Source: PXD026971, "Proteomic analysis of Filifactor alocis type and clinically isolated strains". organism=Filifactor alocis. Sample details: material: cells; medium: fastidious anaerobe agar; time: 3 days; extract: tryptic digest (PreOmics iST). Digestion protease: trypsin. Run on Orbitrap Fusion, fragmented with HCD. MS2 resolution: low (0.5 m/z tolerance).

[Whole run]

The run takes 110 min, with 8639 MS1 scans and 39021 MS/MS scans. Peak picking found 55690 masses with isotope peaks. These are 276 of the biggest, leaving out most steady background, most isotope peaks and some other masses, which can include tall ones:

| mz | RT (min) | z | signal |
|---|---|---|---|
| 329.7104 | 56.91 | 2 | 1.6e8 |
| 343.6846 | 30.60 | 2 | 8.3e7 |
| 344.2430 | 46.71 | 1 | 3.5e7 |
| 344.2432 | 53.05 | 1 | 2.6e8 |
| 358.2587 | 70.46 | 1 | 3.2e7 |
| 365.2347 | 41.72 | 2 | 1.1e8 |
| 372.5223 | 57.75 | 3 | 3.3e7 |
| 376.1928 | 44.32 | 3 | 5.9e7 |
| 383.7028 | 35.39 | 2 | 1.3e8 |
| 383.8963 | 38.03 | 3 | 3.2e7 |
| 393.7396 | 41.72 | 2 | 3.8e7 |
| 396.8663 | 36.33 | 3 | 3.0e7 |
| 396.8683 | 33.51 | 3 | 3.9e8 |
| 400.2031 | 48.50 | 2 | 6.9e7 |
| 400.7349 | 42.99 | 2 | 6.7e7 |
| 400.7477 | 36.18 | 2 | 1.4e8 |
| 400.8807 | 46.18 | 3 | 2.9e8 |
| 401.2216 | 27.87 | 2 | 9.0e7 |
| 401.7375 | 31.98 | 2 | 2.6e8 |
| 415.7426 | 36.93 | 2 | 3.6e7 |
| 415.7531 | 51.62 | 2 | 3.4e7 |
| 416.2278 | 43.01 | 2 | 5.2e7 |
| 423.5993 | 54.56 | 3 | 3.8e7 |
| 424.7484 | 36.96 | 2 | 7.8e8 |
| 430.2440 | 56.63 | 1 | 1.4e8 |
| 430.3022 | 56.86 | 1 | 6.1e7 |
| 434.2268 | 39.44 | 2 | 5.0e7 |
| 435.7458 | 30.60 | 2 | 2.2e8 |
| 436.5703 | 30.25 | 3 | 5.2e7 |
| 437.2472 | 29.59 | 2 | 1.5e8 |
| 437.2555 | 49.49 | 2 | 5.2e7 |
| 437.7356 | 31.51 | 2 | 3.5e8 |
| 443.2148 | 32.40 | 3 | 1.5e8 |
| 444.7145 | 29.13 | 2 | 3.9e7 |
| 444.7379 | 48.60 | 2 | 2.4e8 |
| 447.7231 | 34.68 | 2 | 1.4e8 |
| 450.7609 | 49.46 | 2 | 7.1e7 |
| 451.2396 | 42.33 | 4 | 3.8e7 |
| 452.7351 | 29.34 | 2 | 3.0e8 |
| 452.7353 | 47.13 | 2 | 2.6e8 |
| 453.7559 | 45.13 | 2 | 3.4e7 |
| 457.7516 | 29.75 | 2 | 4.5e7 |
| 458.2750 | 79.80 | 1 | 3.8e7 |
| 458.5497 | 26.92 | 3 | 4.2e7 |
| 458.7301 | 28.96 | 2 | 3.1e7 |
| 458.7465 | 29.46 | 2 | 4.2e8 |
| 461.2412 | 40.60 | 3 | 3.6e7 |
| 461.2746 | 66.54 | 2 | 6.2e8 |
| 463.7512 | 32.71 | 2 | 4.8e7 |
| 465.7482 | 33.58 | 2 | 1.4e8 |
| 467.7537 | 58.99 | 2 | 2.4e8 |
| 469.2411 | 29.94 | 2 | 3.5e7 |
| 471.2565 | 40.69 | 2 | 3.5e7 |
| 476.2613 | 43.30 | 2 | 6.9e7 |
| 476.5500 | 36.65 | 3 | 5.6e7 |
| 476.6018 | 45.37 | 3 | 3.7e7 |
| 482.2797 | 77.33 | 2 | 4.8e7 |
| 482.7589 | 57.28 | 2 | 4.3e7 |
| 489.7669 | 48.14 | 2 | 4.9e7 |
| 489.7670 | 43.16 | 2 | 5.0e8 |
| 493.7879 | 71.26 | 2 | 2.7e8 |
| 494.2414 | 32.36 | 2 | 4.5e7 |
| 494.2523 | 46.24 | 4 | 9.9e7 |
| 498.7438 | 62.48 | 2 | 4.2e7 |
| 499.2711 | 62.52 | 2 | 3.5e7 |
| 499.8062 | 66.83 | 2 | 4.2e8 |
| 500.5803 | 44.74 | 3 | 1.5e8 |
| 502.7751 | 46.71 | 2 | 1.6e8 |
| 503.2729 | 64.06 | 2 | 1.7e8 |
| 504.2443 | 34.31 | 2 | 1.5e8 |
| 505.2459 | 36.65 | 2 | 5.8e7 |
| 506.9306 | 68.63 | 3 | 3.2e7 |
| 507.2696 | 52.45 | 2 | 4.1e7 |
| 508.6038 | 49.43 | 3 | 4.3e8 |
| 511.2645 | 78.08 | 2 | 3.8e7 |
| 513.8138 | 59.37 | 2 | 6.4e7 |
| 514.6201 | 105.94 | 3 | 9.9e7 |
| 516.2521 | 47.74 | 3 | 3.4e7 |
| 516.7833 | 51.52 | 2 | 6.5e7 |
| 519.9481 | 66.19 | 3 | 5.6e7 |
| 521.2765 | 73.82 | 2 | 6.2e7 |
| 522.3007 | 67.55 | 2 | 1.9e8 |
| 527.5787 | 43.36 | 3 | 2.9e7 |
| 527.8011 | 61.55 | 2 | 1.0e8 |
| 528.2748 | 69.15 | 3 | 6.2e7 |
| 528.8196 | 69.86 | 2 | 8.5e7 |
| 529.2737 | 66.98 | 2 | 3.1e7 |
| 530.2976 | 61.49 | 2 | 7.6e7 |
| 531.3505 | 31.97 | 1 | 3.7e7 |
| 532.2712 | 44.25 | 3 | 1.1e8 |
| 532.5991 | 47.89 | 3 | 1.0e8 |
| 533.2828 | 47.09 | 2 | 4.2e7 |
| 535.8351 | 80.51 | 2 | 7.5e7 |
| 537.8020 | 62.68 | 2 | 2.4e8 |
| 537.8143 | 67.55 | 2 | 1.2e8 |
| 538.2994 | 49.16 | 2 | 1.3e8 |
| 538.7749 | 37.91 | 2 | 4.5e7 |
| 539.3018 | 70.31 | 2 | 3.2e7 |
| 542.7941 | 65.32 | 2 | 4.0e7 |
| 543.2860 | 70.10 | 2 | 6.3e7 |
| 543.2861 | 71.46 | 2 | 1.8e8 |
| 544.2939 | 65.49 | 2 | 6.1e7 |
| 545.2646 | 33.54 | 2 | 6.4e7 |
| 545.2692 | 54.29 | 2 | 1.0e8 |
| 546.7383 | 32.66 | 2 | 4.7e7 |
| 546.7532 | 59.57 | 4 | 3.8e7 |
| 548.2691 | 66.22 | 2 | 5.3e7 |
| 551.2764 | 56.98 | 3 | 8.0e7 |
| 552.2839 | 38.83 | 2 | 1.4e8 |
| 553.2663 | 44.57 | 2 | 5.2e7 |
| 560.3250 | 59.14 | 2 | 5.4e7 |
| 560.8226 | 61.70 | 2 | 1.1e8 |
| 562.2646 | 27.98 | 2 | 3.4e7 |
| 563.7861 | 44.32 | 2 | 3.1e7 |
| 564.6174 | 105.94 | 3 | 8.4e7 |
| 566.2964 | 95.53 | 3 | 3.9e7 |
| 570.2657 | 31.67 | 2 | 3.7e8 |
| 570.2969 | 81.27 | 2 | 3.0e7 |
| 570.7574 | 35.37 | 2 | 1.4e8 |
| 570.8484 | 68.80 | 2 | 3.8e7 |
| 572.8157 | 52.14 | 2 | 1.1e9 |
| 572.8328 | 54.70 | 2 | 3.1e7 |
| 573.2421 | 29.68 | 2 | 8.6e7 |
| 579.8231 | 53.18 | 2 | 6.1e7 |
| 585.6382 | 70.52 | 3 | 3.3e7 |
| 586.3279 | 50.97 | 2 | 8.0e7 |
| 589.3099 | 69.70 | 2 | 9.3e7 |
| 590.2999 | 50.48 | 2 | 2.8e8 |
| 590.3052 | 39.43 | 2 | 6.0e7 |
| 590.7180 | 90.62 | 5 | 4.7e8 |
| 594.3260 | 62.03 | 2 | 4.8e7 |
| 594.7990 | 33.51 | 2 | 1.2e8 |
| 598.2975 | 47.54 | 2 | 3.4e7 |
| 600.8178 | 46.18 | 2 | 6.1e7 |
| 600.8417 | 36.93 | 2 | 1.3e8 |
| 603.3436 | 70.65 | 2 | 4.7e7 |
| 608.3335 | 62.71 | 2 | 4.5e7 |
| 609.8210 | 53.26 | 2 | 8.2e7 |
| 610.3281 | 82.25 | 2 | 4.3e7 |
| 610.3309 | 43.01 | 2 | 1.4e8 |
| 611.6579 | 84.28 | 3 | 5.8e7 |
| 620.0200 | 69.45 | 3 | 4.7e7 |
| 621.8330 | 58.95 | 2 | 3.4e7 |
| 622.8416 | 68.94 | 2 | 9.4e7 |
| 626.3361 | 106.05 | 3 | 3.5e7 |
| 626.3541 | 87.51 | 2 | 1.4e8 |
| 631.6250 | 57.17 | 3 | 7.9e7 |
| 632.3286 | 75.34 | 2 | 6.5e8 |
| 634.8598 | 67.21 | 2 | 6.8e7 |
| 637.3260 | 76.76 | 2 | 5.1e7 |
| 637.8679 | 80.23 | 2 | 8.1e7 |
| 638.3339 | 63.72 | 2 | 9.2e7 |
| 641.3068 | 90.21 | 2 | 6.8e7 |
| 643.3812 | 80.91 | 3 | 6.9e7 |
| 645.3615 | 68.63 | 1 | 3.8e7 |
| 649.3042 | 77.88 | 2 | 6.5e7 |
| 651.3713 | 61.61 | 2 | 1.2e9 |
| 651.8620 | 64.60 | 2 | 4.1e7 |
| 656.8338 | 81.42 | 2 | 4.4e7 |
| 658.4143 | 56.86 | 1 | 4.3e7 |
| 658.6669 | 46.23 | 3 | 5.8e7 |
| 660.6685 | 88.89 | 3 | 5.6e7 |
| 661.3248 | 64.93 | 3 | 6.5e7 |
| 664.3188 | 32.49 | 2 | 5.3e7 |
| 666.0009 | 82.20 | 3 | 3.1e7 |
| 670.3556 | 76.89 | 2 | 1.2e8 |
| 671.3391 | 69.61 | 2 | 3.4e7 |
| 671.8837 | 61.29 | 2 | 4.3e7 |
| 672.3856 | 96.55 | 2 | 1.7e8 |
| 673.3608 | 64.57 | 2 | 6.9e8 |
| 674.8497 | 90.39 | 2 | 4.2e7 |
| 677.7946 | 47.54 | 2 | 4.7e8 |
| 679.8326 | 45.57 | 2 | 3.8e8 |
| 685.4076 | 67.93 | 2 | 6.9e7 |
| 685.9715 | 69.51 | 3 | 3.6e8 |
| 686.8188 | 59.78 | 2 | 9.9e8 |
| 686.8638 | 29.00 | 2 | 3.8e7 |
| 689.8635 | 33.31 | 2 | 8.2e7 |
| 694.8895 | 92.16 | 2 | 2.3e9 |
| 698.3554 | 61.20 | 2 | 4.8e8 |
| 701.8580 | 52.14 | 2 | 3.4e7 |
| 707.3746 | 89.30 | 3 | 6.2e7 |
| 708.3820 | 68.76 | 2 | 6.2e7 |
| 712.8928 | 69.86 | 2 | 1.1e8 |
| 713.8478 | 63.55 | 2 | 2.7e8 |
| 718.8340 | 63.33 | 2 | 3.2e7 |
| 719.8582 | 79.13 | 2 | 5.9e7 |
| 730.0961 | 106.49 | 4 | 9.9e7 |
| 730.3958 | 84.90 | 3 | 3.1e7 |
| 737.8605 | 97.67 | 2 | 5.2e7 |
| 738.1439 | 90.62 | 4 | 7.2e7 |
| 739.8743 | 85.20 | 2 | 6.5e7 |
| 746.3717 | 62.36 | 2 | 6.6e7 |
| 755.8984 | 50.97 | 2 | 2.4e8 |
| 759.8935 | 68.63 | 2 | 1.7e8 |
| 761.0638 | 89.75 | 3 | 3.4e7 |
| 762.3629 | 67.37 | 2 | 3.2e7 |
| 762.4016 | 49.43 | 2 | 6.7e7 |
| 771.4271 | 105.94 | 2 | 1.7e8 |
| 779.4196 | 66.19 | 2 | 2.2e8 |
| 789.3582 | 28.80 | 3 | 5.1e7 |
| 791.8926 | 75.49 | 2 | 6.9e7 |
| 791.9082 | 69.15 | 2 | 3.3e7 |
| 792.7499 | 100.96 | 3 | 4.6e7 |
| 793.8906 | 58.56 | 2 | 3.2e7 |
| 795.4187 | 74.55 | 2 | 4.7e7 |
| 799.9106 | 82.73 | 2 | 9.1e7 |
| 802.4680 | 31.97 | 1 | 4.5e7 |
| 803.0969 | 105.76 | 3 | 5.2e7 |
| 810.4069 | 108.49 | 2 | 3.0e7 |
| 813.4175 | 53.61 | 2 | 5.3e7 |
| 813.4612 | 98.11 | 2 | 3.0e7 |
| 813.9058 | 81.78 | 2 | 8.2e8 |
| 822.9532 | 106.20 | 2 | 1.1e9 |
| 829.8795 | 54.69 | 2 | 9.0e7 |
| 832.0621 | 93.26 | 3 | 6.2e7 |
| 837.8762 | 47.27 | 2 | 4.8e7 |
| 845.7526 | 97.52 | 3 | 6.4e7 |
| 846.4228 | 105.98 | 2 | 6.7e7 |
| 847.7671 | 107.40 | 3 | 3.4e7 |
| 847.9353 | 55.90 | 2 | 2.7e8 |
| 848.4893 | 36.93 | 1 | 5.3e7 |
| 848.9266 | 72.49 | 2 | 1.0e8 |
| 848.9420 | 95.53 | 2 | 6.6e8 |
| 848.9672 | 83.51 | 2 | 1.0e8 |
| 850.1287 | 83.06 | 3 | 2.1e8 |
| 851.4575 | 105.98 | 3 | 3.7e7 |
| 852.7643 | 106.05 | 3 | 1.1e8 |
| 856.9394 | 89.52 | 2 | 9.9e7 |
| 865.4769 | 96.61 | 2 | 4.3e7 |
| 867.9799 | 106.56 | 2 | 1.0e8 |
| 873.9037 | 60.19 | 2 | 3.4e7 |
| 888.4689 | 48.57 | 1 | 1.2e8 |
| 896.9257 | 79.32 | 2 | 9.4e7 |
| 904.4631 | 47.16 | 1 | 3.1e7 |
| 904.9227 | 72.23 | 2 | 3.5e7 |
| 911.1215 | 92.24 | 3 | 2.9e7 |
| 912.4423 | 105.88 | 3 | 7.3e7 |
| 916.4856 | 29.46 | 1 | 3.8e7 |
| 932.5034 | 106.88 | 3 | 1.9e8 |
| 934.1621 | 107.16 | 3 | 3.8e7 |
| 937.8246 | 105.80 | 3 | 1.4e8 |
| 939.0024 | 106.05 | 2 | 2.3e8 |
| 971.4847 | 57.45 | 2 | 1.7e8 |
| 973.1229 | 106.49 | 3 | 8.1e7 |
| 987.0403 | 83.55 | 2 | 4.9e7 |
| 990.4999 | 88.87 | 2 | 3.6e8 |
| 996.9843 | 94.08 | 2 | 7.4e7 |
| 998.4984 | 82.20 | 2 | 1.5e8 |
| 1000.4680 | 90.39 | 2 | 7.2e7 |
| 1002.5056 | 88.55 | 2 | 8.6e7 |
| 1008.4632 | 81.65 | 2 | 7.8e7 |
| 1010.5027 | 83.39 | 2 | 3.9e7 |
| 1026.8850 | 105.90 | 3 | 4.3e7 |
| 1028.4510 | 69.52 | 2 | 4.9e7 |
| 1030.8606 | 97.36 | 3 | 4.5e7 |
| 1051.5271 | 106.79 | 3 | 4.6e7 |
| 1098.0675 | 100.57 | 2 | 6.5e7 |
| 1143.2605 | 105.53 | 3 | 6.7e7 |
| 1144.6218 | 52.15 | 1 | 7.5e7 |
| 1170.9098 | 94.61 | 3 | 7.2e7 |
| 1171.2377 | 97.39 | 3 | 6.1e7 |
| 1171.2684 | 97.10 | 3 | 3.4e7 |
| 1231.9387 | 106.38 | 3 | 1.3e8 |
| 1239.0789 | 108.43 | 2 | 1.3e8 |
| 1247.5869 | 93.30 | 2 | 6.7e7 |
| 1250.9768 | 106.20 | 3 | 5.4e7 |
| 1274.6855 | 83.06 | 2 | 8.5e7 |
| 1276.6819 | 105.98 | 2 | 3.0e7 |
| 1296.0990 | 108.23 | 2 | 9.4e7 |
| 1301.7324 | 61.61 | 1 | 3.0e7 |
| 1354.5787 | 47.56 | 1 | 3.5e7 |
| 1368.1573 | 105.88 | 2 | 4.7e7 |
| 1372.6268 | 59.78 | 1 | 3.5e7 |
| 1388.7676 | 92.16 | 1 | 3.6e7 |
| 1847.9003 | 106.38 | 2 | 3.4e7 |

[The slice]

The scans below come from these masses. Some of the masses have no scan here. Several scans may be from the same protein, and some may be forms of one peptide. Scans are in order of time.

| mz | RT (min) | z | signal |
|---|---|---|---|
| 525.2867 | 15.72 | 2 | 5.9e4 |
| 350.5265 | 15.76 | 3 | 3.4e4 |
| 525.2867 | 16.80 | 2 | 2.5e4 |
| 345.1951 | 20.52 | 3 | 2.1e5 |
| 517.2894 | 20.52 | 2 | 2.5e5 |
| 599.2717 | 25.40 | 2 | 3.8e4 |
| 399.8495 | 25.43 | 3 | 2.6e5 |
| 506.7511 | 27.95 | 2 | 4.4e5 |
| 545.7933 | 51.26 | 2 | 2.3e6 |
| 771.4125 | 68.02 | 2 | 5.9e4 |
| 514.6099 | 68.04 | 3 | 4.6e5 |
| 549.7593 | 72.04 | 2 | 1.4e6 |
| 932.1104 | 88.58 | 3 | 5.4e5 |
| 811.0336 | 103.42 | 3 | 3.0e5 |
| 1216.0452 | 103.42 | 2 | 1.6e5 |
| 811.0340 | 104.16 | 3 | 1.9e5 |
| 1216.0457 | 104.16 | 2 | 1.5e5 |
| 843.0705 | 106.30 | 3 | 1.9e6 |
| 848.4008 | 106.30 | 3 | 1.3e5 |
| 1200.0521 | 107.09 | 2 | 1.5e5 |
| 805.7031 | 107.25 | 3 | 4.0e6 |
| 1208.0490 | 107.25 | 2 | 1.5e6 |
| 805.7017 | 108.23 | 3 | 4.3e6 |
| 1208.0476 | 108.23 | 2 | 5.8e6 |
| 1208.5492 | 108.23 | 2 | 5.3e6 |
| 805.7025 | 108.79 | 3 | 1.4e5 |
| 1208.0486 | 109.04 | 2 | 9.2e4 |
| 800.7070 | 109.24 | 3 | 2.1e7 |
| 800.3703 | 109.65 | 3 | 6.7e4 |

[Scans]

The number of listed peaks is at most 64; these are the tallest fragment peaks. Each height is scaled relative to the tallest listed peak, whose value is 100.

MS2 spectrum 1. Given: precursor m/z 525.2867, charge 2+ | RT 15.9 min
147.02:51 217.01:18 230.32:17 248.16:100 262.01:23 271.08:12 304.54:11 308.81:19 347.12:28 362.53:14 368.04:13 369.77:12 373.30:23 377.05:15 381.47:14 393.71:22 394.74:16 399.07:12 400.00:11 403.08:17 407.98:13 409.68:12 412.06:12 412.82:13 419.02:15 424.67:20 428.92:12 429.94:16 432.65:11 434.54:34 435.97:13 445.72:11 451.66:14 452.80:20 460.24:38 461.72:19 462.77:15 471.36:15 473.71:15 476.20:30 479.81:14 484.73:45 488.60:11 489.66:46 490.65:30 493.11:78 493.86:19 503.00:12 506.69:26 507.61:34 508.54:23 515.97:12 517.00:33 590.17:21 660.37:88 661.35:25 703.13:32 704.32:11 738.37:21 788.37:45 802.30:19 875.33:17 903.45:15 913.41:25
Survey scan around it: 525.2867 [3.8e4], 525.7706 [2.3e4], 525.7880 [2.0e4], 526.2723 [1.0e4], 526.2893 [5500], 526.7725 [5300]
Peptide: M[Oxidation]NKAELVTK
Reliability: 99%
Not ruled out: none in contention
Fragment annotation:
ion	m/z
y1	147.02
y2	248.16
b2	262.01
y3	347.12
y8^2+	451.66
y4	460.24
parent-NH3^2+	517.00
b5	590.17
y6	660.37
y6 M+1	661.35
b6	703.13
b6 M+1	704.32
y7	788.37
b7	802.30
b8	903.45

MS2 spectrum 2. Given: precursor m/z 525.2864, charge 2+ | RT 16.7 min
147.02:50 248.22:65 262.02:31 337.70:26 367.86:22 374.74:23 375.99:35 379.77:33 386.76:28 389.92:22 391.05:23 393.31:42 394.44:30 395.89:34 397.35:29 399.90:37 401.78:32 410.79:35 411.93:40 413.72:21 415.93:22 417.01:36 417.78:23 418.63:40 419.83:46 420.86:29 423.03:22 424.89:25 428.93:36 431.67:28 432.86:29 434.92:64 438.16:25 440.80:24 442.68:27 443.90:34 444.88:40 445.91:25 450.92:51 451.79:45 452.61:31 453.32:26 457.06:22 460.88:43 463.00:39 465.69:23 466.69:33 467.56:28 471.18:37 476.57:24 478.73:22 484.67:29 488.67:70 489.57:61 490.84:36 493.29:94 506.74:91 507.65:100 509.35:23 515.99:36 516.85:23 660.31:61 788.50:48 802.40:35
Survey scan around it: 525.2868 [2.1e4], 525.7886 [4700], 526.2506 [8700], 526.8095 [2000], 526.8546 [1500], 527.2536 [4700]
Same precursor as scan 1. Recurring here: that scan's b2, b7, y1, y2, y6 and y7.
Peptide: M[Oxidation]NKAELVTK
Reliability: 99%
Not ruled out: none in contention
Fragment annotation:
ion	m/z
y1	147.02
y2	248.22
b2	262.02
b3	389.92
parent-H2O^2+	515.99
y6	660.31
y7	788.50
b7	802.40

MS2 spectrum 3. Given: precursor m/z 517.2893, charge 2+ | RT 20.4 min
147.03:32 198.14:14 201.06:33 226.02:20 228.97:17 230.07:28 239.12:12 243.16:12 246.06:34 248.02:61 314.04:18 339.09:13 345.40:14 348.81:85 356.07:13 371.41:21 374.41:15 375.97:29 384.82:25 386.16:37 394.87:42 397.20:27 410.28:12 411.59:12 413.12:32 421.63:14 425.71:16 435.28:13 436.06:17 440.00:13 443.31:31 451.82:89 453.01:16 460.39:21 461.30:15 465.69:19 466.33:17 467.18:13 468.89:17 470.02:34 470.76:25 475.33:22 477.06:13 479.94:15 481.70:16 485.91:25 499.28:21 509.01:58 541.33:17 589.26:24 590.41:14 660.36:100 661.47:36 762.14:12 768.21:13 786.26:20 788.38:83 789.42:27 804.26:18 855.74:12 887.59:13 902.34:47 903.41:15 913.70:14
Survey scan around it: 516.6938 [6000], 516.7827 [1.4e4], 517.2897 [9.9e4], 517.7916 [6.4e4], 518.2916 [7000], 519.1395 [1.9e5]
Relative to scan 2, the neutral mass is about 15.99 Da lighter. The peaks in common include that scan's y1, y2, y6 and y7. Moved by the same mass: scan 2's b2 to 246.06, b7 to 786.26.
Peptide: MNKAELVTK
Reliability: 99%
Not ruled out: none in contention
Fragment annotation:
ion	m/z
y1	147.03
b2-NH3	228.97
y2-H2O	230.07
b2	246.06
y2	248.02
b3-H2O	356.07
y7^2+	394.87
y8^2+	451.82
parent-NH3^2+	509.01
y5	589.26
y6	660.36
y6 M+1	661.47
b7	786.26
y7	788.38
y7 M+1	789.42
y8	902.34
y8 M+1	903.41

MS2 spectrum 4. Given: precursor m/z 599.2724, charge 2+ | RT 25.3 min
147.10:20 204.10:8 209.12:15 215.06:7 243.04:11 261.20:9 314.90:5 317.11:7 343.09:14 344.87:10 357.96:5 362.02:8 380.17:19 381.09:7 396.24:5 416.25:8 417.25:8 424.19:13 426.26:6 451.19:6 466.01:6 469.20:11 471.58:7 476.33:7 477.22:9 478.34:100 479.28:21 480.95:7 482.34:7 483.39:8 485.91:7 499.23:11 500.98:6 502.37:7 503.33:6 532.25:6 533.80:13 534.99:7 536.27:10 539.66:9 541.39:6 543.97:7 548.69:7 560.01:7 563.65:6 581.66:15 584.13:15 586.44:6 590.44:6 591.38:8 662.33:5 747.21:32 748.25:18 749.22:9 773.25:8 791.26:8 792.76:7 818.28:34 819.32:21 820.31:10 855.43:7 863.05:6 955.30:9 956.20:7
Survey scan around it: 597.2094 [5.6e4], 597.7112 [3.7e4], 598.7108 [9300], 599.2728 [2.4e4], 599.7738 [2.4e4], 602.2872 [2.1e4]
Peptide: LEHAYC[Carbamidomethyl]YGGK
Reliability: 99%
Not ruled out: none in contention
Fragment annotation:
ion	m/z
y1	147.10
y2	204.10
a2	215.06
b2	243.04
y3	261.20
b3	380.17
b3 M+1	381.09
y4	424.19
b4	451.19
y8^2+	478.34
y9-H2O^2+	533.80
y5	584.13
y6	747.21
y6 M+1	748.25
y7	818.28
y7 M+1	819.32
y8	955.30
y8 M+1	956.20

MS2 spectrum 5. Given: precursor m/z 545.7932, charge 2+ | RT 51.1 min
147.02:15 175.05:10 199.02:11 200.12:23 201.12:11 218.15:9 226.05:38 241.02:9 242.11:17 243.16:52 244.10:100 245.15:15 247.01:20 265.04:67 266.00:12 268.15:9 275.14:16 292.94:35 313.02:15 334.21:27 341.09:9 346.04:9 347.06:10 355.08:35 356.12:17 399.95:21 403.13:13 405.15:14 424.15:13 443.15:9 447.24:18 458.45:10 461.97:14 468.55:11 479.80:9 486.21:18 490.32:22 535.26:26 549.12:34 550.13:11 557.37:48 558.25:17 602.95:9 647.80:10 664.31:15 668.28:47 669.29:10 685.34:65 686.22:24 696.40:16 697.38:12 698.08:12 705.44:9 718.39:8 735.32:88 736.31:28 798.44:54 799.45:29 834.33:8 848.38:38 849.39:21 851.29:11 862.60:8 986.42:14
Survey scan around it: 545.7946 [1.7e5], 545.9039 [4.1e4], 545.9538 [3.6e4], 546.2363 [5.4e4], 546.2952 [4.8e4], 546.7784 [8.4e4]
Peptide: EYIQAIEPK
Reliability: 99%
Not ruled out: none in contention
Fragment annotation:
ion	m/z
y1	147.02
y2-H2O	226.05
y2	244.10
a2	265.04
b2-H2O	275.14
b2	292.94
y4	486.21
y5	557.37
y5 M+1	558.25
y6-NH3	668.28
y6-NH3 M+1	669.29
y6	685.34
y6 M+1	686.22
b6	718.39
y7	798.44
y7 M+1	799.45

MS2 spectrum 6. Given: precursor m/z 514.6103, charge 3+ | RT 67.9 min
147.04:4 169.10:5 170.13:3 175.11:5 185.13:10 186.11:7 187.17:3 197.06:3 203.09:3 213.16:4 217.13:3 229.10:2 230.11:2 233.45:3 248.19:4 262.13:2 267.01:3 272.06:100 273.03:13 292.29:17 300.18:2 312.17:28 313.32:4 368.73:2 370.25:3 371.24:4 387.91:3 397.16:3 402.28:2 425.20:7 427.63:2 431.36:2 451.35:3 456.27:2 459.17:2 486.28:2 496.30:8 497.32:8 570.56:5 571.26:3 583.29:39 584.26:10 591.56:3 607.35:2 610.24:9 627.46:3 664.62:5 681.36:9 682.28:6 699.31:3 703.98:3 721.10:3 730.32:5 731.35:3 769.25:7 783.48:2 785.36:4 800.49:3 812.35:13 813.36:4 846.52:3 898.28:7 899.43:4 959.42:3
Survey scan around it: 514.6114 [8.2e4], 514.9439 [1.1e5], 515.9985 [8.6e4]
Peptide: GKPVDIAMFPVDPR
Reliability: 99%
Not ruled out: none in contention
Fragment annotation:
ion	m/z
b2-NH3	169.10
y1	175.11
y2	272.06
y5^2+	292.29
y7^2+	431.36
y4	486.28
y5	583.29
y5 M+1	584.26
b6	610.24
b7	681.36
y6	730.32
y6 M+1	731.35
b8	812.35
b8 M+1	813.36
b9	959.42

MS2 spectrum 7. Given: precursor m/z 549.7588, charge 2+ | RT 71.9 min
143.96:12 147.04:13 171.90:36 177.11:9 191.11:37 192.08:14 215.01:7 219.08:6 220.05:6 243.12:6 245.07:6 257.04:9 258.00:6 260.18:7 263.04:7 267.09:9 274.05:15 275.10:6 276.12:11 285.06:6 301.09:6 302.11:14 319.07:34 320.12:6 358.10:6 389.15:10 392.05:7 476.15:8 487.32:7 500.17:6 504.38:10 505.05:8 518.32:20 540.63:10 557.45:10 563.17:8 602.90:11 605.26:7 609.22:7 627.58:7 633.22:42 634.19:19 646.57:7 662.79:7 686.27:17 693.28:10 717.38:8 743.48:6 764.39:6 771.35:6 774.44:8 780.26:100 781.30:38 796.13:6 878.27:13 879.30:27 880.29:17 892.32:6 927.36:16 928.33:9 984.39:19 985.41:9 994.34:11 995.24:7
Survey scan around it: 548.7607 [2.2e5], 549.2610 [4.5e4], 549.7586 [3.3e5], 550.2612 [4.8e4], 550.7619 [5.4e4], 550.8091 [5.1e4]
Peptide: NGFFDELEK
Reliability: 99%
Not ruled out: none in contention
Fragment annotation:
ion	m/z
a2	143.96
y1	147.04
b2	171.90
y2	276.12
b3-H2O	301.09
b3-NH3	302.11
b3	319.07
y3	389.15
y4-H2O	500.17
y4	518.32
parent-H2O^2+	540.63
b5-H2O	563.17
y5	633.22
y5 M+1	634.19
y6	780.26
y6 M+1	781.30
y7	927.36
y7 M+1	928.33
y8	984.39
y8 M+1	985.41

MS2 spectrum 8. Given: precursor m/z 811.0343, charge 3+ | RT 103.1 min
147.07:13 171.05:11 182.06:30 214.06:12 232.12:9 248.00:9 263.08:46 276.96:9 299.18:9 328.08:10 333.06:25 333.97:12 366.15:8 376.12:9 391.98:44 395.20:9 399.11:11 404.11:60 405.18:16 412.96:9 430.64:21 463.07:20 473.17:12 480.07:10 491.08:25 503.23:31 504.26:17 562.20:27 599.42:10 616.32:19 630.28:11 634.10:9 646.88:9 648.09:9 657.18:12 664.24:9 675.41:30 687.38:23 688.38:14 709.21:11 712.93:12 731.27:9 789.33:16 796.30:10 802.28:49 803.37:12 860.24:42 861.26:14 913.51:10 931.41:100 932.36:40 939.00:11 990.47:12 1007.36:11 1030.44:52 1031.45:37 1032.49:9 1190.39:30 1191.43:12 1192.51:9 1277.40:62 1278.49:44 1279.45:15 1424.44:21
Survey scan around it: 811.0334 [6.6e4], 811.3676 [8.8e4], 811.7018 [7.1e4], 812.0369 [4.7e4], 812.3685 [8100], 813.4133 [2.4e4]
Peptide: DM[Oxidation]EVALNAFM[Oxidation]SC[Carbamidomethyl]VEDALVAGEK
Reliability: 99%
Not ruled out: none in contention
Fragment annotation:
ion	m/z
y1	147.07
b2	263.08
y3	333.06
b3	391.98
y4	404.11
y4 M+1	405.18
a4	463.07
b4-H2O	473.17
b4	491.08
y5	503.23
b5	562.20
y6	616.32
y12-H2O^2+	630.28
b6-H2O	657.18
b6	675.41
y7	687.38
y13^2+	712.93
b7	789.33
y8	802.28
y8 M+1	803.37
b8	860.24
b8 M+1	861.26
y9	931.41
y9 M+1	932.36
b9	1007.36
y10	1030.44
y10 M+1	1031.45
y11	1190.39
y11 M+1	1191.43
y12	1277.40
y12 M+1	1278.49
y13	1424.44

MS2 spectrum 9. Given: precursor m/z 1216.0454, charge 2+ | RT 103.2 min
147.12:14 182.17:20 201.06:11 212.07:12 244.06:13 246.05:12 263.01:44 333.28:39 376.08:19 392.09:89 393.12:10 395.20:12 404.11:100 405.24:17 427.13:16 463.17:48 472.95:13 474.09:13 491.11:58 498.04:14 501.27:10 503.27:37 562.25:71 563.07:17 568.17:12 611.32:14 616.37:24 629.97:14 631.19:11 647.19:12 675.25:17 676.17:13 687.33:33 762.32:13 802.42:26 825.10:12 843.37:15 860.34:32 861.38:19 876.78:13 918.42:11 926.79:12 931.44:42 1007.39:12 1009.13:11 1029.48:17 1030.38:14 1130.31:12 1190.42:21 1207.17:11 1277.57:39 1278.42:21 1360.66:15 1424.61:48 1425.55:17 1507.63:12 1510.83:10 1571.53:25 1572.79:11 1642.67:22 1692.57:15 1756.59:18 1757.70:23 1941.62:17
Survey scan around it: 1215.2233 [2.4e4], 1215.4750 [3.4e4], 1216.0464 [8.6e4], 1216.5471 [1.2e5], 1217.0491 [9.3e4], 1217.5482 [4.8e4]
Same neutral mass as scan 8, in a different charge state and at about the same time. Shared peaks include scan 8's y5, y6, y7, y8, y9, y11, y12 and y13.
Peptide: DM[Oxidation]EVALNAFM[Oxidation]SC[Carbamidomethyl]VEDALVAGEK
Reliability: 99%
Not ruled out: none in contention
Fragment annotation:
ion	m/z
y1	147.12
b2	263.01
y3	333.28
b3	392.09
b3 M+1	393.12
y4	404.11
y4 M+1	405.24
a4	463.17
b4-NH3	474.09
b4	491.11
y5	503.27
b5	562.25
b5 M+1	563.07
y6	616.37
a6	647.19
b6	675.25
y7	687.33
y8	802.42
b8-NH3	843.37
b8	860.34
b8 M+1	861.38
y9	931.44
b9	1007.39
y11	1190.42
parent-H2O^2+	1207.17
y12	1277.57
y12 M+1	1278.42
y13	1424.61
y13 M+1	1425.55
y14	1571.53
y15	1642.67

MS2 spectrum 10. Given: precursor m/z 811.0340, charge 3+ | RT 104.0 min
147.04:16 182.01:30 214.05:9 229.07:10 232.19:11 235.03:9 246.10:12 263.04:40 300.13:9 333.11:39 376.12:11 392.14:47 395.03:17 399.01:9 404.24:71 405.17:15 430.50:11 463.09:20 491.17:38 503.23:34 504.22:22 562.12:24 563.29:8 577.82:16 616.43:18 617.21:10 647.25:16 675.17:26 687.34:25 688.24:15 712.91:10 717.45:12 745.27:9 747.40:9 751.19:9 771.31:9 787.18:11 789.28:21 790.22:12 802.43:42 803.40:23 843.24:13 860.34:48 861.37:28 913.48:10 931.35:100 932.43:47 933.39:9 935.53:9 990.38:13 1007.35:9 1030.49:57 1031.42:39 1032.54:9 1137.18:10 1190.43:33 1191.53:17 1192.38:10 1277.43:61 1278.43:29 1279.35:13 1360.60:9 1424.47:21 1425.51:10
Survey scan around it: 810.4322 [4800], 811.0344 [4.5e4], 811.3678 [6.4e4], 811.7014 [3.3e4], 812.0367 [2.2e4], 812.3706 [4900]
Same precursor as scan 8. The peaks in common include scan 8's y7, y8, y9, y10, y11, y12, y13 and y13^2+.
Peptide: DM[Oxidation]EVALNAFM[Oxidation]SC[Carbamidomethyl]VEDALVAGEK
Reliability: 99%
Not ruled out: none in contention
Fragment annotation:
ion	m/z
y1	147.04
a2	235.03
b2	263.04
y3	333.11
b3	392.14
y4	404.24
y4 M+1	405.17
a4	463.09
b4	491.17
y5	503.23
b5	562.12
b5 M+1	563.29
b10^2+	577.82
y6	616.43
a6	647.25
b6	675.17
y7	687.34
y13^2+	712.91
b7-H2O	771.31
b7	789.28
b7 M+1	790.22
y8	802.43
y8 M+1	803.40
b8-NH3	843.24
b8	860.34
b8 M+1	861.37
y9-H2O	913.48
y9	931.35
y9 M+1	932.43
y17^2+	935.53
b9-NH3	990.38
b9	1007.35
y10	1030.49
y10 M+1	1031.42
y11	1190.43
y11 M+1	1191.53
y12	1277.43
y12 M+1	1278.43
y13	1424.47
y13 M+1	1425.51

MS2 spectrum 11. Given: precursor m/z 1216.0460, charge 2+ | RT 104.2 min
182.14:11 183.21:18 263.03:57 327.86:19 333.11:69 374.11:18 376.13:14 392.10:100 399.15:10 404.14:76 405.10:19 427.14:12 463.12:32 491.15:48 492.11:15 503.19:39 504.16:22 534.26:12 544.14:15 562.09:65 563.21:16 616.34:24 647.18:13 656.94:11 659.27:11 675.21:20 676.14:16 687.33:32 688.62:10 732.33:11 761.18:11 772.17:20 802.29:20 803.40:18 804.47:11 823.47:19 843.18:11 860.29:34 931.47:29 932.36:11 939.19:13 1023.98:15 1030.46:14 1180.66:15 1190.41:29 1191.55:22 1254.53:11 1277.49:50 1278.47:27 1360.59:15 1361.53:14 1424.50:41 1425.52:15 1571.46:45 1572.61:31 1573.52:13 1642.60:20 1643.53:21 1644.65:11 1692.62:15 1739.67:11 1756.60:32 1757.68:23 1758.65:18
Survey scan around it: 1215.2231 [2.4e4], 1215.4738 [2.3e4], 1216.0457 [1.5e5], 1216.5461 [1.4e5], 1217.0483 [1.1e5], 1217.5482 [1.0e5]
Same precursor as scan 9. Recurring here: that scan's y7, y8, y9, y11, y12, y13, y14 and y15.
Peptide: DM[Oxidation]EVALNAFM[Oxidation]SC[Carbamidomethyl]VEDALVAGEK
Reliability: 99%
Not ruled out: none in contention
Fragment annotation:
ion	m/z
b2	263.03
y3	333.11
b3-H2O	374.11
b3	392.10
y4	404.14
y4 M+1	405.10
a4	463.12
b4	491.15
b4 M+1	492.11
y5	503.19
a5	534.26
b5-H2O	544.14
b5	562.09
b5 M+1	563.21
y6	616.34
a6	647.18
b6	675.21
y7	687.33
a7	761.18
b7-NH3	772.17
y8	802.29
b8-NH3	843.18
b8	860.29
y9	931.47
y9 M+1	932.36
y10	1030.46
y11	1190.41
y11 M+1	1191.55
y12	1277.49
y12 M+1	1278.47
y13	1424.50
y13 M+1	1425.52
y14	1571.46
y14 M+1	1572.61
y15	1642.60
y15 M+1	1643.53
y16-NH3	1739.67
y16	1756.60
y16 M+1	1757.68

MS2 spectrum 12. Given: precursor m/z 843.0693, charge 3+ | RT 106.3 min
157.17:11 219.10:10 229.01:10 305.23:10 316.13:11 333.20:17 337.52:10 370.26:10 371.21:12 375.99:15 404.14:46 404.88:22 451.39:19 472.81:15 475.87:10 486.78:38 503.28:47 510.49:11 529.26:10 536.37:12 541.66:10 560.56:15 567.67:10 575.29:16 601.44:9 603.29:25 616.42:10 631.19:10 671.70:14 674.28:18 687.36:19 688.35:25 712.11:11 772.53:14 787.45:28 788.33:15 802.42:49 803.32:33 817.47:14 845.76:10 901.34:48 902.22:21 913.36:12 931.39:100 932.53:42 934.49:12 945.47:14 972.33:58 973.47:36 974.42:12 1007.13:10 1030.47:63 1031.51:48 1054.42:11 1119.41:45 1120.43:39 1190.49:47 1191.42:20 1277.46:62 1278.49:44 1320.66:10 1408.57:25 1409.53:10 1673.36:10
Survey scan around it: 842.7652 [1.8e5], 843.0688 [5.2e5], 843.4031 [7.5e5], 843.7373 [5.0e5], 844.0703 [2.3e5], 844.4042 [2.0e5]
Relative to scan 8, the neutral mass is about 96.11 Da heavier. The peaks in common include scan 8's y5, y6, y7, y8, y9, y10, y11 and y12.
Peptide: KDMEVALNAFMSC[Carbamidomethyl]VEDALVAGEK
Reliability: 99%
Not ruled out: none in contention
Fragment annotation:
ion	m/z
y3-NH3	316.13
y3	333.20
b6^2+	337.52
y4	404.14
b8^2+	451.39
b9^2+	486.78
y5	503.28
b10^2+	560.56
b5	603.29
y6	616.42
b6	674.28
y7	687.36
b7	787.45
b7 M+1	788.33
y8	802.42
y8 M+1	803.32
b8	901.34
b8 M+1	902.22
y9-H2O	913.36
y9	931.39
y9 M+1	932.53
b9	972.33
b9 M+1	973.47
y10	1030.47
y10 M+1	1031.51
b10	1119.41
b10 M+1	1120.43
y11	1190.49
y11 M+1	1191.42
y12	1277.46
y12 M+1	1278.49
y13	1408.57
y13 M+1	1409.53

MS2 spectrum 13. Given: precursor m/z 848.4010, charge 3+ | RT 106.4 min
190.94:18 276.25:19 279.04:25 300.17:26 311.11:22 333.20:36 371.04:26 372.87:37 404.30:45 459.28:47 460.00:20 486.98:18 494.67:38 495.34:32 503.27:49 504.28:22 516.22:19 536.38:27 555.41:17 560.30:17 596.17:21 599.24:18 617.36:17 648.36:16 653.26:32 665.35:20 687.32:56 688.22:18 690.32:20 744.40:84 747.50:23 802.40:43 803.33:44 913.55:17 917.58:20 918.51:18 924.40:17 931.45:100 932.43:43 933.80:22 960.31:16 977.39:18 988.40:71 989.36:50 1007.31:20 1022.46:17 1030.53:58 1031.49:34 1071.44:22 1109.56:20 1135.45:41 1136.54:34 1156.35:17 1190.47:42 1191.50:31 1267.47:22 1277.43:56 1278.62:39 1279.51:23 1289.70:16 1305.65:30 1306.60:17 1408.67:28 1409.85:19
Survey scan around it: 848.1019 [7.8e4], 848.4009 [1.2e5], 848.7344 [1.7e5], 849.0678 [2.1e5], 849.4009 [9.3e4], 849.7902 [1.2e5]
Relative to scan 12, this peptide measures about 16.00 Da heavier. Shared peaks include that scan's y5, y7, y8, y9, y10, y11, y12 and y13. Shifted by that mass, divided by the ion's charge: that scan's b6 to 690.32, b7 to 803.33, b8^2+ to 459.28, b9 to 988.40, b9^2+ to 494.67.
Peptide: KDM[Oxidation]EVALNAFMSC[Carbamidomethyl]VEDALVAGEK
Reliability: 99%
Not ruled out: none in contention
Fragment annotation:
ion	m/z
y2	276.25
y3	333.20
y4	404.30
b8^2+	459.28
b9^2+	494.67
y5	503.27
y5 M+1	504.28
y11^2+	596.17
y6-NH3	599.24
y7	687.32
y7 M+1	688.22
b6	690.32
y8	802.40
b7	803.33
y9	931.45
y9 M+1	932.43
b9	988.40
b9 M+1	989.36
y10	1030.53
y10 M+1	1031.49
b10	1135.45
b10 M+1	1136.54
y11	1190.47
y11 M+1	1191.50
y12	1277.43
y12 M+1	1278.62
y13	1408.67
y13 M+1	1409.85

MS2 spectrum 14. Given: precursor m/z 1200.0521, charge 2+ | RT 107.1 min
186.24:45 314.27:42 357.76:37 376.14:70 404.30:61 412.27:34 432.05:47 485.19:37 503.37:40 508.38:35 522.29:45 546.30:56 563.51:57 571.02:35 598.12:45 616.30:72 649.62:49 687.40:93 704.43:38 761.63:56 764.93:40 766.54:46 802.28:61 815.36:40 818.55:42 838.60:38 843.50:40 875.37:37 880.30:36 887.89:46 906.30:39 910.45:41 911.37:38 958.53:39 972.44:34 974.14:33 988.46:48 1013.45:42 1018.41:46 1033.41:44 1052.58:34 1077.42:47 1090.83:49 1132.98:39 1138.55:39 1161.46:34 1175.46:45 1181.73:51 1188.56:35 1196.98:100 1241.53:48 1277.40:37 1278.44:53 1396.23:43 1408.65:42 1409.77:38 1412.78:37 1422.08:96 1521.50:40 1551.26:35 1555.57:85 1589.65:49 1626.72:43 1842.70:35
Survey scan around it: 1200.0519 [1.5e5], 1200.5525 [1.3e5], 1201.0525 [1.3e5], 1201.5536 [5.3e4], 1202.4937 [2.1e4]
Compared with scan 9, this peptide measures about 31.99 Da lighter. Shared peaks include scan 9's y4, y5, y6, y7, y8 and y12.
Peptide: DMEVALNAFMSC[Carbamidomethyl]VEDALVAGEK
Reliability: 99%
Not ruled out: none in contention
Fragment annotation:
ion	m/z
b3	376.14
y4	404.30
y5	503.37
b5	546.30
y6	616.30
y7	687.40
y8	802.28
y12	1277.40
y13	1408.65
y13 M+1	1409.77
y14	1555.57
y15	1626.72

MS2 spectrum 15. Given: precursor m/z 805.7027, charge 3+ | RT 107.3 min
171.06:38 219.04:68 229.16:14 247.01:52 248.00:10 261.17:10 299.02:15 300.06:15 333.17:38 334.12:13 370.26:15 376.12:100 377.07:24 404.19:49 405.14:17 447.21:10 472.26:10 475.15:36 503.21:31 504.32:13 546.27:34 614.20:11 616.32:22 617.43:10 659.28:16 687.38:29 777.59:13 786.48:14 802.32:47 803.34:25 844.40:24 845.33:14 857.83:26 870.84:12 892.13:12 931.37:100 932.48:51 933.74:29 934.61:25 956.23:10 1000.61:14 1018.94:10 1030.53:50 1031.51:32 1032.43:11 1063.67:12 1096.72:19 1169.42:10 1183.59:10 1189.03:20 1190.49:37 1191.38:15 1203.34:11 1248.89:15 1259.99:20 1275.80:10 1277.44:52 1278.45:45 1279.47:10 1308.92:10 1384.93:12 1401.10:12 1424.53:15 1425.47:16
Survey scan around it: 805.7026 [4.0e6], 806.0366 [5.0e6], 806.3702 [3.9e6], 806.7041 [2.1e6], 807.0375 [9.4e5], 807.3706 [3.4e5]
Against scan 9, this peptide measures about 15.99 Da lighter. The peaks in common include that scan's y5, y6, y7, y8, y9, y11, y12 and y13. Moved by the same mass: that scan's b2 to 247.01, b3 to 376.12, b4 to 475.15, b5 to 546.27, b6 to 659.28.
Peptide: DMEVALNAFM[Oxidation]SC[Carbamidomethyl]VEDALVAGEK
Reliability: 99%
Not ruled out: none in contention
Fragment annotation:
ion	m/z
a2	219.04
b2	247.01
y3	333.17
b3	376.12
b3 M+1	377.07
y4	404.19
y4 M+1	405.14
b4	475.15
y5	503.21
y5 M+1	504.32
b5	546.27
y6	616.32
y6 M+1	617.43
b6	659.28
y7	687.38
y14^2+	786.48
y8	802.32
y8 M+1	803.34
b8	844.40
b8 M+1	845.33
y9	931.37
y9 M+1	932.48
y10	1030.53
y10 M+1	1031.51
y11	1190.49
y11 M+1	1191.38
y12	1277.44
y12 M+1	1278.45
y13	1424.53
y13 M+1	1425.47

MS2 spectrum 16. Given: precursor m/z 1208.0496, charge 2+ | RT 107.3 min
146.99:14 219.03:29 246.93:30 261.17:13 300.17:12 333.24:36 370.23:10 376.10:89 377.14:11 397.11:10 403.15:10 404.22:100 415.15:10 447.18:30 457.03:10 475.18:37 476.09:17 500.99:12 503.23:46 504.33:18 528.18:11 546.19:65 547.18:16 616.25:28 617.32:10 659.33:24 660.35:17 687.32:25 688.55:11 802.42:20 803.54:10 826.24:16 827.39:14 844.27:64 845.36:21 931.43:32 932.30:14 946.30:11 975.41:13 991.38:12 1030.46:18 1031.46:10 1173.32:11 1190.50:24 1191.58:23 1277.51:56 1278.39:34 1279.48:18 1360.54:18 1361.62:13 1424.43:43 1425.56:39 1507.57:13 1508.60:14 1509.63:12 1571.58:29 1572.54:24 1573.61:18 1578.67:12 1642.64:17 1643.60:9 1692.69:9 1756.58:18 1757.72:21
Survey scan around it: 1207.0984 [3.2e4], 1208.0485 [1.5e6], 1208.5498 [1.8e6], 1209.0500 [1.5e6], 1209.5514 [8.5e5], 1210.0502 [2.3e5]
Same neutral mass as scan 15, in a different charge state and at about the same time. Recurring here: that scan's y6, y7, y8, y9, y10, y11, y12 and y13.
Peptide: DMEVALNAFM[Oxidation]SC[Carbamidomethyl]VEDALVAGEK
Reliability: 99%
Not ruled out: none in contention
Fragment annotation:
ion	m/z
y1	146.99
a2	219.03
b2	246.93
y3	333.24
b3	376.10
b3 M+1	377.14
y4	404.22
a4	447.18
b4-H2O	457.03
b4	475.18
y5	503.23
y5 M+1	504.33
b5-H2O	528.18
b5	546.19
b5 M+1	547.18
y6	616.25
y6 M+1	617.32
b6	659.33
y7	687.32
y8	802.42
y8 M+1	803.54
b8-H2O	826.24
b8	844.27
b8 M+1	845.36
y9	931.43
y9 M+1	932.30
b9	991.38
y10	1030.46
y10 M+1	1031.46
y11	1190.50
y12	1277.51
y12 M+1	1278.39
y13	1424.43
y13 M+1	1425.56
y14	1571.58
y14 M+1	1572.54
y15	1642.64
y15 M+1	1643.60
y16	1756.58
y16 M+1	1757.72

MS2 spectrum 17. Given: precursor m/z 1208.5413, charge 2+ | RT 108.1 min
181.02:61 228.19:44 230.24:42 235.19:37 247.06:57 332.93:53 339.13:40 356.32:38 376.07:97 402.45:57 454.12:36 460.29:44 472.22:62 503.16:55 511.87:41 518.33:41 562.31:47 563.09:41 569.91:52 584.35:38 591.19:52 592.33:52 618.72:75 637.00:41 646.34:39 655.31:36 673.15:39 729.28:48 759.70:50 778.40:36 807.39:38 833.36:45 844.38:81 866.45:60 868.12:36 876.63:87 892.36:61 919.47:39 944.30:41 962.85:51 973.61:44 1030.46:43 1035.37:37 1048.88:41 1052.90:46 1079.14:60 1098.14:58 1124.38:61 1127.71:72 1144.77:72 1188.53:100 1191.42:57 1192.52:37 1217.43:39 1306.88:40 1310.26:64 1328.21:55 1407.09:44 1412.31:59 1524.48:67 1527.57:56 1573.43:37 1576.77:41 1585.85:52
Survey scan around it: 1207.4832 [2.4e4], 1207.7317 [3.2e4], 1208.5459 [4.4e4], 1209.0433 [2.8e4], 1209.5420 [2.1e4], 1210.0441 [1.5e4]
Peptide: no confident match

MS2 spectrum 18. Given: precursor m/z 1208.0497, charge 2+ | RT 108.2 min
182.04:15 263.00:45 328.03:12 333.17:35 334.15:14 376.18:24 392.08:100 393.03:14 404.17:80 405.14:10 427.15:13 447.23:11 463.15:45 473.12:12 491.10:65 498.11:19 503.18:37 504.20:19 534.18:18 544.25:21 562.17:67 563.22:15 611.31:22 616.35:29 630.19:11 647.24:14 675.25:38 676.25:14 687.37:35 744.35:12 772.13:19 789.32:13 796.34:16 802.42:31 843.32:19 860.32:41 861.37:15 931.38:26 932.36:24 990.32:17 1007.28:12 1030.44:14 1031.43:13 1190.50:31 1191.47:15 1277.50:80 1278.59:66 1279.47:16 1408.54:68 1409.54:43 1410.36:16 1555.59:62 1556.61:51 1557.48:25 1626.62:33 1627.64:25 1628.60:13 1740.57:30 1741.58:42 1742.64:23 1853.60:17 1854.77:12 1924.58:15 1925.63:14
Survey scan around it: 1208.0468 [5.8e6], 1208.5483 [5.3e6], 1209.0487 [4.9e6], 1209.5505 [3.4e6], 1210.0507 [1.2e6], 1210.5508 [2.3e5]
Same precursor as scan 16. A modification may sit on another residue here, which would move the fragments between the two sites. Recurring here: scan 16's y5, y6, y7, y8, y9, y10, y11 and y12.
Peptide: DM[Oxidation]EVALNAFMSC[Carbamidomethyl]VEDALVAGEK
Reliability: 99%
Not ruled out: none in contention
Fragment annotation:
ion	m/z
b2	263.00
y3	333.17
b3	392.08
b3 M+1	393.03
y4	404.17
y4 M+1	405.14
a4	463.15
b4-H2O	473.12
b4	491.10
y5	503.18
a5	534.18
b5-H2O	544.25
b5	562.17
b5 M+1	563.22
y6	616.35
y12-H2O^2+	630.19
a6	647.24
b6	675.25
b6 M+1	676.25
y7	687.37
b7-NH3	772.13
b7	789.32
y8	802.42
b8-NH3	843.32
b8	860.32
b8 M+1	861.37
y9	931.38
b9-NH3	990.32
b9	1007.28
y10	1030.44
y11	1190.50
y11 M+1	1191.47
y12	1277.50
y12 M+1	1278.59
y13	1408.54
y13 M+1	1409.54
y14	1555.59
y14 M+1	1556.61
y15	1626.62
y15 M+1	1627.64

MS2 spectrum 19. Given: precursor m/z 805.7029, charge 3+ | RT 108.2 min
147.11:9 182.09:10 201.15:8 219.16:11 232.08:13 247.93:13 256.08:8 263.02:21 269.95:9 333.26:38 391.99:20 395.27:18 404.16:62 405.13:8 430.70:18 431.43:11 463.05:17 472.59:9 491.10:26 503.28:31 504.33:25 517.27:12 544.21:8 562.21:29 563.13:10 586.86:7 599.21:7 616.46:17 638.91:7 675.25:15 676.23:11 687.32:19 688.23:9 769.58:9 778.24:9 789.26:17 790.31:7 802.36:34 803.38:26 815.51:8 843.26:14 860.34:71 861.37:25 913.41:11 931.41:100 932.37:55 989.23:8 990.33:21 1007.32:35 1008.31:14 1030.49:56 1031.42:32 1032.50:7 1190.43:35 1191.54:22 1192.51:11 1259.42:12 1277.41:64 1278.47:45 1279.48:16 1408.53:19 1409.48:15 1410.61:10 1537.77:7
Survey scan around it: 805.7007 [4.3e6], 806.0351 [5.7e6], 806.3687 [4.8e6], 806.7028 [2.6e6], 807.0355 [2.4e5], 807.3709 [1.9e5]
Same precursor as scan 15. A modification may sit on another residue here, which would move the fragments between the two sites. The peaks in common include that scan's y4, y5, y7, y8, y9, y10, y11 and y12.
Peptide: DM[Oxidation]EVALNAFMSC[Carbamidomethyl]VEDALVAGEK
Reliability: 99%
Not ruled out: none in contention
Fragment annotation:
ion	m/z
y1	147.11
b2	263.02
y3	333.26
b3	391.99
b7^2+	395.27
y4	404.16
y4 M+1	405.13
b8^2+	430.70
b4	491.10
y5	503.28
b5-H2O	544.21
b5	562.21
b5 M+1	563.13
y11-H2O^2+	586.86
y6-NH3	599.21
b6	675.25
y7	687.32
y7 M+1	688.23
y14^2+	778.24
b7	789.26
b7 M+1	790.31
y8	802.36
b8-NH3	843.26
b8	860.34
b8 M+1	861.37
y9-H2O	913.41
y9	931.41
y9 M+1	932.37
b9-NH3	990.33
b9	1007.32
b9 M+1	1008.31
y10	1030.49
y10 M+1	1031.42
y11	1190.43
y11 M+1	1191.54
y12	1277.41
y12 M+1	1278.47
y13	1408.53
y13 M+1	1409.48
y14-H2O	1537.77

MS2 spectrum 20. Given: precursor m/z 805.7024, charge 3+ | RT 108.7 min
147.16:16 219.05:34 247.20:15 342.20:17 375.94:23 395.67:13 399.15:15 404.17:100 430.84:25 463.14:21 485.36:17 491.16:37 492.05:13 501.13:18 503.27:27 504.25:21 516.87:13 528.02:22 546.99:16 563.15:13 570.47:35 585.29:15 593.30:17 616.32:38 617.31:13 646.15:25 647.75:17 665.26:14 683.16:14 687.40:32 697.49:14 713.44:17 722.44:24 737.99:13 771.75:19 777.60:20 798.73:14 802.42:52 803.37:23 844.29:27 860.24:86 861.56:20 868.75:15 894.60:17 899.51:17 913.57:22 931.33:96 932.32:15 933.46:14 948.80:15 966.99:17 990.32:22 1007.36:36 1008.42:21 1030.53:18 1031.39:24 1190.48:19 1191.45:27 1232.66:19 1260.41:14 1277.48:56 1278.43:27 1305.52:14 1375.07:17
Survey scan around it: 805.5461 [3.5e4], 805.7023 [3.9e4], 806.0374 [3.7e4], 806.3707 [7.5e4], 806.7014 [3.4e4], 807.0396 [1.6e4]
The same neutral mass as scan 18, in a different charge state and at about the same time. Recurring here: that scan's y5, y6, y7, y8, y9, y10, y11 and y12.
Peptide: DM[Oxidation]EVALNAFMSC[Carbamidomethyl]VEDALVAGEK
Reliability: 95%
Not ruled out: DMEVALNAFM[Oxidation]SC[Carbamidomethyl]VEDALVAGEK (prob. 5%)
Localization is not certain.
Fragment annotation under the best match:
ion	m/z
y1	147.16
y4	404.17
b8^2+	430.84
a4	463.14
b4	491.16
b4 M+1	492.05
y5	503.27
y6	616.32
y6 M+1	617.31
y7	687.40
y8	802.42
y8 M+1	803.37
b8	860.24
y9	931.33
y9 M+1	932.32
b9	1007.36
b9 M+1	1008.42
y10	1030.53
y11	1190.48
y12	1277.48
y12 M+1	1278.43

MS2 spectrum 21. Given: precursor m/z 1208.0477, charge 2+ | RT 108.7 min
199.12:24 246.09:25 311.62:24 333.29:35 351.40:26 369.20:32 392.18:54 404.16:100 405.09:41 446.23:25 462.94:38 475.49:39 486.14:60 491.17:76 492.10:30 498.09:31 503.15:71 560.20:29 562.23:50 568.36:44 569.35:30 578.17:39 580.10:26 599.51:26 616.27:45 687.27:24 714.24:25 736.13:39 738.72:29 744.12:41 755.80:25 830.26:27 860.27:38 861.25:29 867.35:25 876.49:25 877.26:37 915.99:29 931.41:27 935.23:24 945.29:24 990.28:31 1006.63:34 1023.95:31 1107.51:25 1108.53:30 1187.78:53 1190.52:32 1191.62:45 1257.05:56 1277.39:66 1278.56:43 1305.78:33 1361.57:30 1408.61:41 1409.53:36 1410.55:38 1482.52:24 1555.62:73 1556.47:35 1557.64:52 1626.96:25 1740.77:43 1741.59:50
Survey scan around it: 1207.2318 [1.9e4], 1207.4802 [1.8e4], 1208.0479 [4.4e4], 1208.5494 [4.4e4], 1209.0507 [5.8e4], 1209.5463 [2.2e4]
The same precursor as scan 16. A modification may sit on another residue here, which would move the fragments between the two sites. The peaks in common include scan 16's y3, y4, y5, y6, y7, y9, y11 and y12.
Peptide: DM[Oxidation]EVALNAFMSC[Carbamidomethyl]VEDALVAGEK
Reliability: 99%
Not ruled out: none in contention
Fragment annotation:
ion	m/z
y3	333.29
b3	392.18
y4	404.16
b4	491.17
b4 M+1	492.10
y5	503.15
b5	562.23
y6	616.27
y7	687.27
b8	860.27
y9	931.41
y11	1190.52
y12	1277.39
y12 M+1	1278.56
y13	1408.61
y13 M+1	1409.53
y14	1555.62
y14 M+1	1556.47
y15	1626.96
y16	1740.77
y16 M+1	1741.59

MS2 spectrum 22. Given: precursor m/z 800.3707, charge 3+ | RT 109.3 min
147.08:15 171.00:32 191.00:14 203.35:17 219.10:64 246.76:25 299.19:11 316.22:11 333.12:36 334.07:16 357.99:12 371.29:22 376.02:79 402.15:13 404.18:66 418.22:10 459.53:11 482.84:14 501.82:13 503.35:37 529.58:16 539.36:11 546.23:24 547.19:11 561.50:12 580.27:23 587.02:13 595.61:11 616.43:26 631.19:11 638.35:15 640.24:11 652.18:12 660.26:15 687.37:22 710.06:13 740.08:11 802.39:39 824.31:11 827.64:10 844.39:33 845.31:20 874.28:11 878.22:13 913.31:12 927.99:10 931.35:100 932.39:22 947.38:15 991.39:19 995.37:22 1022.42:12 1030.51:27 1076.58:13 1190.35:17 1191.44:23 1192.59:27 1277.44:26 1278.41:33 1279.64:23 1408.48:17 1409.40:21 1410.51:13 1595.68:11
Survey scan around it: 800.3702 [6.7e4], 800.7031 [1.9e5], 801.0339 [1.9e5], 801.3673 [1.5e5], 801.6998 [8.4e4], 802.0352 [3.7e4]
The same neutral mass as scan 14, at another charge, but 2 min later. The peaks in common include that scan's b5, y4, y5, y6, y7, y8, y12 and y13.
Peptide: DMEVALNAFMSC[Carbamidomethyl]VEDALVAGEK
Reliability: 99%
Not ruled out: none in contention
Fragment annotation:
ion	m/z
y1	147.08
a2	219.10
y3	333.12
b3-H2O	357.99
b3	376.02
y4	404.18
y5	503.35
b5	546.23
b5 M+1	547.19
y11^2+	595.61
y6	616.43
y7	687.37
y8	802.39
b8	844.39
b8 M+1	845.31
y9	931.35
y9 M+1	932.39
b9	991.39
y10	1030.51
b11-H2O	1191.44
y12	1277.44
y13	1408.48

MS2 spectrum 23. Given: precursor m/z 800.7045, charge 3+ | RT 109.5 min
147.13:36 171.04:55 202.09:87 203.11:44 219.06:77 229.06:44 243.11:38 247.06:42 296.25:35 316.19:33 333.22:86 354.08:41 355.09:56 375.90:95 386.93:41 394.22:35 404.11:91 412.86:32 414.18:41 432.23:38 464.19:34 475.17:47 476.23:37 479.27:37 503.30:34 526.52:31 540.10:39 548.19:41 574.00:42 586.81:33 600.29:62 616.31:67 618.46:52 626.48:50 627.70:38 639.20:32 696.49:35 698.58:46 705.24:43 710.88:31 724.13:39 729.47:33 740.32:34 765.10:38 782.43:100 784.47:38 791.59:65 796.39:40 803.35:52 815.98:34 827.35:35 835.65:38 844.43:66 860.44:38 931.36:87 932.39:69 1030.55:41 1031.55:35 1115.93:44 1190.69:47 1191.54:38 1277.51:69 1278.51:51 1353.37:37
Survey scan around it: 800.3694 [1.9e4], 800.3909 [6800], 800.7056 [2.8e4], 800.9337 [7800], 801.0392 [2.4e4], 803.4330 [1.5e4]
Peptide: DMEVALNAFMSC[Carbamidomethyl]VEDALVAGEK with an M+1 precursor
Reliability: 99%
Not ruled out: none in contention
Fragment annotation:
ion	m/z
y1	147.13
a2	219.06
b2	247.06
y3	333.22
y4	404.11
b4	475.17
y5	503.30
y6	616.31
y12^2+	639.20
y13^2+	705.24
b8	844.43
y9	931.36
y10	1030.55
y11	1190.69
y11 M+1	1191.54
y12	1277.51
y12 M+1	1278.51

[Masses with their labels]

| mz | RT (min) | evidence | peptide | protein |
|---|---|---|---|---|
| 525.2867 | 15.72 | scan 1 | M[Oxidation]NKAELVTK | hup |
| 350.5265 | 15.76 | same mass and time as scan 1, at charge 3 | M[Oxidation]NKAELVTK | hup |
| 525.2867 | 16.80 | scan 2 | M[Oxidation]NKAELVTK | hup |
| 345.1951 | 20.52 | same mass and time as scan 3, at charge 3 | MNKAELVTK | hup |
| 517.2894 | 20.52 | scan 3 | MNKAELVTK | hup |
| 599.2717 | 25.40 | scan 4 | LEHAYC[Carbamidomethyl]YGGK | Uncharacterized protein (D6GTG5) |
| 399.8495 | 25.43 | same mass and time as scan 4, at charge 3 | LEHAYC[Carbamidomethyl]YGGK | Uncharacterized protein (D6GTG5) |
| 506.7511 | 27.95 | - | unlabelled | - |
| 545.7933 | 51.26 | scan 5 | EYIQAIEPK | Uncharacterized protein (D6GTG5) |
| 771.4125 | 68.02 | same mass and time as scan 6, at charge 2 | GKPVDIAMFPVDPR | Uncharacterized protein (D6GTG5) |
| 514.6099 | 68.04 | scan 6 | GKPVDIAMFPVDPR | Uncharacterized protein (D6GTG5) |
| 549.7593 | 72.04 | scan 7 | NGFFDELEK | Uncharacterized protein (D6GTG5) |
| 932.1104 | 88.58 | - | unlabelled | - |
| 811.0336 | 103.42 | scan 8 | DM[Oxidation]EVALNAFM[Oxidation]SC[Carbamidomethyl]VEDALVAGEK | hup |
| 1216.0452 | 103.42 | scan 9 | DM[Oxidation]EVALNAFM[Oxidation]SC[Carbamidomethyl]VEDALVAGEK | hup |
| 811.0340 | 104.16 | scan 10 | DM[Oxidation]EVALNAFM[Oxidation]SC[Carbamidomethyl]VEDALVAGEK | hup |
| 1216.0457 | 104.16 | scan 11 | DM[Oxidation]EVALNAFM[Oxidation]SC[Carbamidomethyl]VEDALVAGEK | hup |
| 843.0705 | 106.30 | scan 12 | KDMEVALNAFMSC[Carbamidomethyl]VEDALVAGEK | hup |
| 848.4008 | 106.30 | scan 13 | KDM[Oxidation]EVALNAFMSC[Carbamidomethyl]VEDALVAGEK | hup |
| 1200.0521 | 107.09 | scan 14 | DMEVALNAFMSC[Carbamidomethyl]VEDALVAGEK | hup |
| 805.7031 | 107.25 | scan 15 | DMEVALNAFM[Oxidation]SC[Carbamidomethyl]VEDALVAGEK | hup |
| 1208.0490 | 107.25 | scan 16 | DMEVALNAFM[Oxidation]SC[Carbamidomethyl]VEDALVAGEK | hup |
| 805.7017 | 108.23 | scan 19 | DM[Oxidation]EVALNAFMSC[Carbamidomethyl]VEDALVAGEK | hup |
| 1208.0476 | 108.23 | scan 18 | DM[Oxidation]EVALNAFMSC[Carbamidomethyl]VEDALVAGEK | hup |
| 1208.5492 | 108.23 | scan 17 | unlabelled | - |
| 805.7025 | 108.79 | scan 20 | DM[Oxidation]EVALNAFMSC[Carbamidomethyl]VEDALVAGEK (site uncertain) | hup |
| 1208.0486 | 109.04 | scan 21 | DM[Oxidation]EVALNAFMSC[Carbamidomethyl]VEDALVAGEK | hup |
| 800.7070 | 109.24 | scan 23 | DMEVALNAFMSC[Carbamidomethyl]VEDALVAGEK with an M+1 precursor | hup |
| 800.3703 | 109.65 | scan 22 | DMEVALNAFMSC[Carbamidomethyl]VEDALVAGEK | hup |

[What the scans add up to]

- Scans 1, 2, 3, 8, 9, 10, 11, 12, 13, 14, 15, 16, 18, 19, 20, 21, 22 and 23: 3 peptides of DNA-binding protein HU (hup, D6GS02). These scans cover residues 1-9 and 19-41 of its 93 residues.
- Scans 4, 5, 6 and 7: 4 peptides of Uncharacterized protein (HMPREF0389_01403, D6GTG5). These scans cover residues 152-160 and 163-195 of its 239 residues.